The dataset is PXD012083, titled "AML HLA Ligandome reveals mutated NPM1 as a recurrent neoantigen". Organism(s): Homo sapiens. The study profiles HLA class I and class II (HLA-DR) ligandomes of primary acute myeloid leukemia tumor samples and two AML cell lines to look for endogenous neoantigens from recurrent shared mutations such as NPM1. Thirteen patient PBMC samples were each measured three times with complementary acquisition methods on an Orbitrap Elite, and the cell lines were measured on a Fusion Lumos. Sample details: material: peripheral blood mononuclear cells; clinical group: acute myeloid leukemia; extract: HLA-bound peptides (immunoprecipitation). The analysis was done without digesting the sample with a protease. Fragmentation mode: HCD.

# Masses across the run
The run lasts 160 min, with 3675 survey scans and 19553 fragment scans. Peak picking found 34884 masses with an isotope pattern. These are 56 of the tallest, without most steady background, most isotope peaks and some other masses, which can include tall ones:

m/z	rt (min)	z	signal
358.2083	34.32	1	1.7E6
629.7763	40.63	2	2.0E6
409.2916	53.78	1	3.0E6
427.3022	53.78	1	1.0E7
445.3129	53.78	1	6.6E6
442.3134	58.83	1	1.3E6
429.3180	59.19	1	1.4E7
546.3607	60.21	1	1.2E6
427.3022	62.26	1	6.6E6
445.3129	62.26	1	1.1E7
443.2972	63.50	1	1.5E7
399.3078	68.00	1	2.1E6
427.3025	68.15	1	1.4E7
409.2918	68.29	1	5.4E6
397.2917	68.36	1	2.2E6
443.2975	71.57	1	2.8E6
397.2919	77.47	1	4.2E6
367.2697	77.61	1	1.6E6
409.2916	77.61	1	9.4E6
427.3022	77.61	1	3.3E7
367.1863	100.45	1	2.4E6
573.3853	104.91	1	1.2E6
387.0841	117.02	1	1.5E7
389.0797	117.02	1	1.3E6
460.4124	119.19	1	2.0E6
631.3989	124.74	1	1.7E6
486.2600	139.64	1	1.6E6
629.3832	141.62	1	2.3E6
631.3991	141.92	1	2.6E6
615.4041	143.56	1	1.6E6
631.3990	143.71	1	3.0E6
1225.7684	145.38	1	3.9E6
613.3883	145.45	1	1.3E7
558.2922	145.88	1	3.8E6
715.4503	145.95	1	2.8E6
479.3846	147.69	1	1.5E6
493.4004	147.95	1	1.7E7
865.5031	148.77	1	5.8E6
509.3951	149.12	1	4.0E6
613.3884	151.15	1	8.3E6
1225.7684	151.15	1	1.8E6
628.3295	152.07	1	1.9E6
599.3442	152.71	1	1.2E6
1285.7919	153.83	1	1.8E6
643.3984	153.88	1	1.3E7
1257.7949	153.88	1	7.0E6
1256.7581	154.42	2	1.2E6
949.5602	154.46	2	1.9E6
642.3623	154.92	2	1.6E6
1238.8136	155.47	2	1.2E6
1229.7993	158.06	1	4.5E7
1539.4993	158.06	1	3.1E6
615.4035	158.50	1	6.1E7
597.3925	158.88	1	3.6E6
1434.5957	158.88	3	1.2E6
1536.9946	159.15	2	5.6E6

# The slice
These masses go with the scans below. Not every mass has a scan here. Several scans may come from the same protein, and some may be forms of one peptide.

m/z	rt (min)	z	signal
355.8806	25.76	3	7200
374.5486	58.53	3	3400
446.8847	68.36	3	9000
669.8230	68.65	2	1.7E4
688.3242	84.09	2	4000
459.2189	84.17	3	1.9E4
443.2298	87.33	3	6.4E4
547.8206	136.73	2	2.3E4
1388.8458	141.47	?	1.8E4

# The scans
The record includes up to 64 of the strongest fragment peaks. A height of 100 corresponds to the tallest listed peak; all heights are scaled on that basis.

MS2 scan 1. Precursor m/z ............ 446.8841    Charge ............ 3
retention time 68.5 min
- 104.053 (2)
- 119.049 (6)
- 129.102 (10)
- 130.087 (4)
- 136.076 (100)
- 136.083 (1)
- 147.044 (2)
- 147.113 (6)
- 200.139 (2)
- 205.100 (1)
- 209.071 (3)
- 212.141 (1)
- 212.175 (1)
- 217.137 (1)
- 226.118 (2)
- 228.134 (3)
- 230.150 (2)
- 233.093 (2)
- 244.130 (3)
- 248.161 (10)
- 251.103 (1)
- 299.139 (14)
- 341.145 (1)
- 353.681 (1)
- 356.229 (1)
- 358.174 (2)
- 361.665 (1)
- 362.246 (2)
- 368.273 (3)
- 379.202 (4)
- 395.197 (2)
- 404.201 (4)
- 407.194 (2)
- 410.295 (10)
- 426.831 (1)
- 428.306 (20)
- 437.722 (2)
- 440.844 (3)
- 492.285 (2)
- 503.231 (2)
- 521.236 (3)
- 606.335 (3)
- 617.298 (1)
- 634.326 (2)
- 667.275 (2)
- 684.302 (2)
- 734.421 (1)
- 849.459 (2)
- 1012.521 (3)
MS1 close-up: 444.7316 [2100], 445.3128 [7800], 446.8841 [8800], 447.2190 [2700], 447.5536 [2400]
Top hit: YYYDKNIMTK - 0.99
Assigned peaks: y1 +K (147.113), y2 +T (248.161), y3 +M (379.202), y4 +I (492.285), y5 +N (606.335), y6 +K (734.421), y7 +D (849.459), y8 +Y (1012.521), y1-H2O (129.102), y1-NH3 (130.087), y2-H2O (230.150), a2 (299.139), internal NI-CO (200.139), internal NI (228.134), internal DK (244.130), internal KNI (356.229), internal DKN (358.174), internal YDK (407.194), internal YDKN (521.236), imm. M (104.053), imm. Y (136.076)

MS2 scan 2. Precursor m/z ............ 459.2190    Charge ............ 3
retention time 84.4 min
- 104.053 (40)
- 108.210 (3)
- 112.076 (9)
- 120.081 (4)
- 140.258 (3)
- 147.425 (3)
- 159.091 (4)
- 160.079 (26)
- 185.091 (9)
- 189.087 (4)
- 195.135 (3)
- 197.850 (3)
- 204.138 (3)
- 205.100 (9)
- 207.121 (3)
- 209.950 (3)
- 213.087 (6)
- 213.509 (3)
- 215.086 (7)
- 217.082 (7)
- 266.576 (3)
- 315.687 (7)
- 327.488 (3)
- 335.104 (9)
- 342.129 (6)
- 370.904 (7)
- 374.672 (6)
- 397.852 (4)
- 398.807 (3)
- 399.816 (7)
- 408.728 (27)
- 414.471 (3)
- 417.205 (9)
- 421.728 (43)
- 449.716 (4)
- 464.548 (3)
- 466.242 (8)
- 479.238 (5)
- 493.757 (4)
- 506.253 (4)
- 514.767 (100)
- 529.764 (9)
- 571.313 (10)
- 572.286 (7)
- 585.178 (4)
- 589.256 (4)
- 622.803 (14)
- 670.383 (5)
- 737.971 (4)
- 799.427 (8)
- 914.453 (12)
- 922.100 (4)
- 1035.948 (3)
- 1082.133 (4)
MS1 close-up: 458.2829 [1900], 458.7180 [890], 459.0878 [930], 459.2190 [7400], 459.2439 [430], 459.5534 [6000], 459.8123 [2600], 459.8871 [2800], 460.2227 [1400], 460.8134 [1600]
Top hit: MTDPDEVARRW - 0.99
Assigned peaks: y1 +W (205.100), y6²⁺ (408.728), y7²⁺ +D (466.242), y8²⁺ +P (514.767), y9²⁺ +D (572.286), y10²⁺ +T (622.803), y4-NH3 (571.313), y5-NH3 (670.383), y6-NH3 (799.427), y7-NH3 (914.453), y8-NH3²⁺ (506.253), b2-H2O (215.086), internal DP-CO (185.091), internal TD-CO (189.087), internal DP (213.087), internal TD (217.082), internal PDE (342.129), imm. M (104.053), imm. W (159.091)

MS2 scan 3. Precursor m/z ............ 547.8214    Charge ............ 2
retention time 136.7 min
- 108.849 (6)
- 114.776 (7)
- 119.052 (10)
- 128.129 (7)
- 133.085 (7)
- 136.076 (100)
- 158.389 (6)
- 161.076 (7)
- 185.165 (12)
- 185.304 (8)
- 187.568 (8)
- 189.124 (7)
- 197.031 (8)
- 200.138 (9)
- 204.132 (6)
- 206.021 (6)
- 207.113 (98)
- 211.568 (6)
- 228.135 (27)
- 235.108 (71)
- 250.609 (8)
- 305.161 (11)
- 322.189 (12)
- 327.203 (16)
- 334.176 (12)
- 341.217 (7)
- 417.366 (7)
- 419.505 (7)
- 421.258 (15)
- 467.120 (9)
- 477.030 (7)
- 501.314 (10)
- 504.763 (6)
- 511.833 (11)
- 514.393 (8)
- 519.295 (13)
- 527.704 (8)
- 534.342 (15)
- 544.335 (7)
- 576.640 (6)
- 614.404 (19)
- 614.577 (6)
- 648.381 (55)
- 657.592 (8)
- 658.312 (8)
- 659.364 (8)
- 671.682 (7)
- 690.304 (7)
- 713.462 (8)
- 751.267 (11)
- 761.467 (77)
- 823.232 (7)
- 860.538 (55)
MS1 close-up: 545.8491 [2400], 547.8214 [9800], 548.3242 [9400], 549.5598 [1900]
Top hit: AYVLNIVRF - 0.99
Assigned peaks: y2 +RF (322.189), y3 +V (421.258), y4 +I (534.342), y5 +N (648.381), y6 +L (761.467), y7 +V (860.538), b2 +AY (235.108), b3 +V (334.176), y2-NH3 (305.161), a2 (207.113), internal LN-CO (200.138), internal LN (228.135), internal VLN (327.203), internal LNI (341.217), imm. Y (136.076)

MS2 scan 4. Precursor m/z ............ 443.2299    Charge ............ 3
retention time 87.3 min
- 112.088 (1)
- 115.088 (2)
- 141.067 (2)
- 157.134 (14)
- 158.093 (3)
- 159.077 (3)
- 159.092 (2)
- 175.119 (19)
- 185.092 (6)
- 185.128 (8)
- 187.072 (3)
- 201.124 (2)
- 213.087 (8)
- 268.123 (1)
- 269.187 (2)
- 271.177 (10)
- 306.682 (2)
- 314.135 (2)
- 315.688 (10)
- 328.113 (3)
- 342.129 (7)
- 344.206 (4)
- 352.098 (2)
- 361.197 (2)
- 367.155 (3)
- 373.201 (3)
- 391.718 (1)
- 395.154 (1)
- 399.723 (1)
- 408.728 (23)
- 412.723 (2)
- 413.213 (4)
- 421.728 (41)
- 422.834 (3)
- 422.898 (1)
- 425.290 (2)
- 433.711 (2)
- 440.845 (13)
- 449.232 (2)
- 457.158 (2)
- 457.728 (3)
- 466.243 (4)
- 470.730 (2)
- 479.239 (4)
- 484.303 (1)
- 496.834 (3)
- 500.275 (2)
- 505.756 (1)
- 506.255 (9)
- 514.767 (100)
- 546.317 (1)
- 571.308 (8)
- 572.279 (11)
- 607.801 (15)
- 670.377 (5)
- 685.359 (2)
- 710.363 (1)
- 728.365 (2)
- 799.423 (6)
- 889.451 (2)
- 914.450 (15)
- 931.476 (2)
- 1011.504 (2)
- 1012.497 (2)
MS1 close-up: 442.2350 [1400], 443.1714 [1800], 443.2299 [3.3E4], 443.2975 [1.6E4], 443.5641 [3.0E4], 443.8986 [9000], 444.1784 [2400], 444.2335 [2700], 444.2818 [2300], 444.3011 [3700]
Top hit: LADPDEVARRW - 0.99
Assigned peaks: y2 +RW (361.197), y5²⁺ +VAR (344.206), y6²⁺ +E (408.728), y7 +D (931.476), y7²⁺ (466.243), y8²⁺ +P (514.767), y9²⁺ +D (572.279), y10²⁺ +A (607.801), b2 +LA (185.128), y3-NH3 (500.275), y4-NH3 (571.308), y5-NH3 (670.377), y6-NH3 (799.423), y6-H2O²⁺ (399.723), y7-NH3 (914.450), y7-NH3²⁺ (457.728), y8-NH3 (1011.504), y8-H2O²⁺ (505.756), y8-NH3²⁺ (506.255), a2 (157.134), internal AD-CO (159.077), internal DP-CO (185.092), internal AD (187.072), internal DP (213.087), internal DPD (328.113), internal PDE (342.129), internal DPDE (457.158), imm. R-NH3 (112.088), imm. W (159.092)

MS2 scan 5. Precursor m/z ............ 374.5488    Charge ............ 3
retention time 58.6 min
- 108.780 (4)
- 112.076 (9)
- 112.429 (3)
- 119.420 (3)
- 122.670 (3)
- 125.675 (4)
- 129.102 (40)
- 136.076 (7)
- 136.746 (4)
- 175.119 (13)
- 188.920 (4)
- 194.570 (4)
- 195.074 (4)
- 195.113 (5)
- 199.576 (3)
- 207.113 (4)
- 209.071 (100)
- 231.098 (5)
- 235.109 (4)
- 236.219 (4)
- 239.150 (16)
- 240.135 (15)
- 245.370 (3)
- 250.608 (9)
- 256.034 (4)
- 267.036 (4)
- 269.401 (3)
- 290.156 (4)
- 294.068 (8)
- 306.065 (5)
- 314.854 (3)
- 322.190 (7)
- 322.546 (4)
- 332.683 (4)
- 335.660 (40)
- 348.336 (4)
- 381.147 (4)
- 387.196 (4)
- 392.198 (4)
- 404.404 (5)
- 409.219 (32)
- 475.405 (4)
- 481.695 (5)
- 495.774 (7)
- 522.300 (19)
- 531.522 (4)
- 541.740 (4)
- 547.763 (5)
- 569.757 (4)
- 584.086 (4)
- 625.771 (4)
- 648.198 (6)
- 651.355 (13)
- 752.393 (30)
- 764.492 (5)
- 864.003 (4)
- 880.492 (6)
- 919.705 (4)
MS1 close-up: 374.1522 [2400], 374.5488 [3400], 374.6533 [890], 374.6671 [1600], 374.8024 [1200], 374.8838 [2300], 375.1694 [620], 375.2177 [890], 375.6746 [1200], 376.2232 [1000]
Top hit: IQKTEISFR - 0.99
Assigned peaks: y1 +R (175.119), y2 +F (322.190), y3 +S (409.219), y4 +I (522.300), y5 +E (651.355), y6 +T (752.393), y7 +K (880.492), y3-NH3 (392.198), y8-H2O²⁺ (495.774)

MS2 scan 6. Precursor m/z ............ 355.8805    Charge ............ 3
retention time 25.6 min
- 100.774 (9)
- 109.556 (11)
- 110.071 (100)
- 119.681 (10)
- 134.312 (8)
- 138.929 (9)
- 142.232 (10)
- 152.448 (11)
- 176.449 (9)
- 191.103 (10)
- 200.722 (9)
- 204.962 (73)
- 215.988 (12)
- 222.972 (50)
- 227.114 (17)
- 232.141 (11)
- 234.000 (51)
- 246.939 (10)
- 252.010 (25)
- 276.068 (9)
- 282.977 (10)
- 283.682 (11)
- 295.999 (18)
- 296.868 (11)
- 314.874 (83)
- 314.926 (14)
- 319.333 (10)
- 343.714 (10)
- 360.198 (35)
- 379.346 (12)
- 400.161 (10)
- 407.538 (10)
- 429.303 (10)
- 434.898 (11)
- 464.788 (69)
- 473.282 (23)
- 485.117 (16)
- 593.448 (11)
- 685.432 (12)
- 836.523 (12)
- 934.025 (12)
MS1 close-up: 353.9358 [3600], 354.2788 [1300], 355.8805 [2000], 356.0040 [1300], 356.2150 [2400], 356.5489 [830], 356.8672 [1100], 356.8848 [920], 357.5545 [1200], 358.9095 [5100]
Top hit: HSRVILQGR - 0.99
Assigned peaks: y2 +GR (232.141), y3 +Q (360.198), y4 +L (473.282), y6 +VI (685.432), y8²⁺ +SR (464.788), b3²⁺ +HSR (191.103), imm. H (110.071)

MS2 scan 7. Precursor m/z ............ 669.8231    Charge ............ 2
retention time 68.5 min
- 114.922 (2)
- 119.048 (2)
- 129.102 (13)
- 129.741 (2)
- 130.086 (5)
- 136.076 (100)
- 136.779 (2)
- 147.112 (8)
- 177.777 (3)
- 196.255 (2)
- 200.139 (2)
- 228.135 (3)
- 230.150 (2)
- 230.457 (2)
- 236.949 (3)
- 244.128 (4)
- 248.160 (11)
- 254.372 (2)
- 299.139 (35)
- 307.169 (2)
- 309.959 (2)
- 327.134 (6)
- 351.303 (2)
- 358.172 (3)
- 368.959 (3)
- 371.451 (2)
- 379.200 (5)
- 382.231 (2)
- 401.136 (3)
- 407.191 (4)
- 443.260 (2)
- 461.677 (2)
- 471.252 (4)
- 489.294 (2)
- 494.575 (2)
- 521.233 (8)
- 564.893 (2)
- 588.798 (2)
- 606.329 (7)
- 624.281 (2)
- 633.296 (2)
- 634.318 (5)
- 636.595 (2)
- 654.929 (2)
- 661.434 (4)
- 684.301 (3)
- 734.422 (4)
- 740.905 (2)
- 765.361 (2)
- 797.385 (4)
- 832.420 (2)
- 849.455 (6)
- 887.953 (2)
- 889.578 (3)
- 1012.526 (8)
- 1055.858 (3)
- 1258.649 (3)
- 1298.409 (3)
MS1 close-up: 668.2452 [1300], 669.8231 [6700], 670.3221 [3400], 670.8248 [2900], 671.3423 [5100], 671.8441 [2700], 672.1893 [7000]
Same neutral mass as scan 1, at another charge and at about the same time. Recurring here: scan 1's y1, y2, y3, y5, y6, y7 and y8.
Top hit: YYYDKNIMTK - 0.99
Assigned peaks: y1 +K (147.112), y2 +T (248.160), y3 +M (379.200), y5 +NI (606.329), y6 +K (734.422), y7 +D (849.455), y8 +Y (1012.526), b2 +YY (327.134), y1-H2O (129.102), y1-NH3 (130.086), y2-H2O (230.150), y7-NH3 (832.420), a2 (299.139), internal NI-CO (200.139), internal NI (228.135), internal DK (244.128), internal DKN (358.172), internal YDK (407.191), internal YDKN (521.233), imm. Y (136.076)

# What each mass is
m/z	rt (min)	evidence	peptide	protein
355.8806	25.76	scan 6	HSRVILQGR	PTPN6
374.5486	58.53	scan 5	IQKTEISFR	ATP1B1
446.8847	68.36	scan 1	YYYDKNIMTK	FLI1 (or a close relative)
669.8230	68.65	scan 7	YYYDKNIMTK	FLI1 (or a close relative)
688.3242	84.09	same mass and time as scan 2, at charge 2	MTDPDEVARRW	FLI1 (or a close relative)
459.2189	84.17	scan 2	MTDPDEVARRW	FLI1 (or a close relative)
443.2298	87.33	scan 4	LADPDEVARRW	ETS2
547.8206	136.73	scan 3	AYVLNIVRF	ATP1B1
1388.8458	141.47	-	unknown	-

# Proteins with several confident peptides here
- Scans 1, 2 and 7: 2 peptides of Friend leukemia integration 1 transcription factor (FLI1, Q01543). These scans cover residues 311-321 and 341-350 of its 452 residues. Each could also come from a close relative.
- Scans 3 and 5: 2 peptides of Sodium/potassium-transporting ATPase subunit beta-1 (ATP1B1, P05026). These scans cover residues 83-91 and 100-108 of its 303 residues.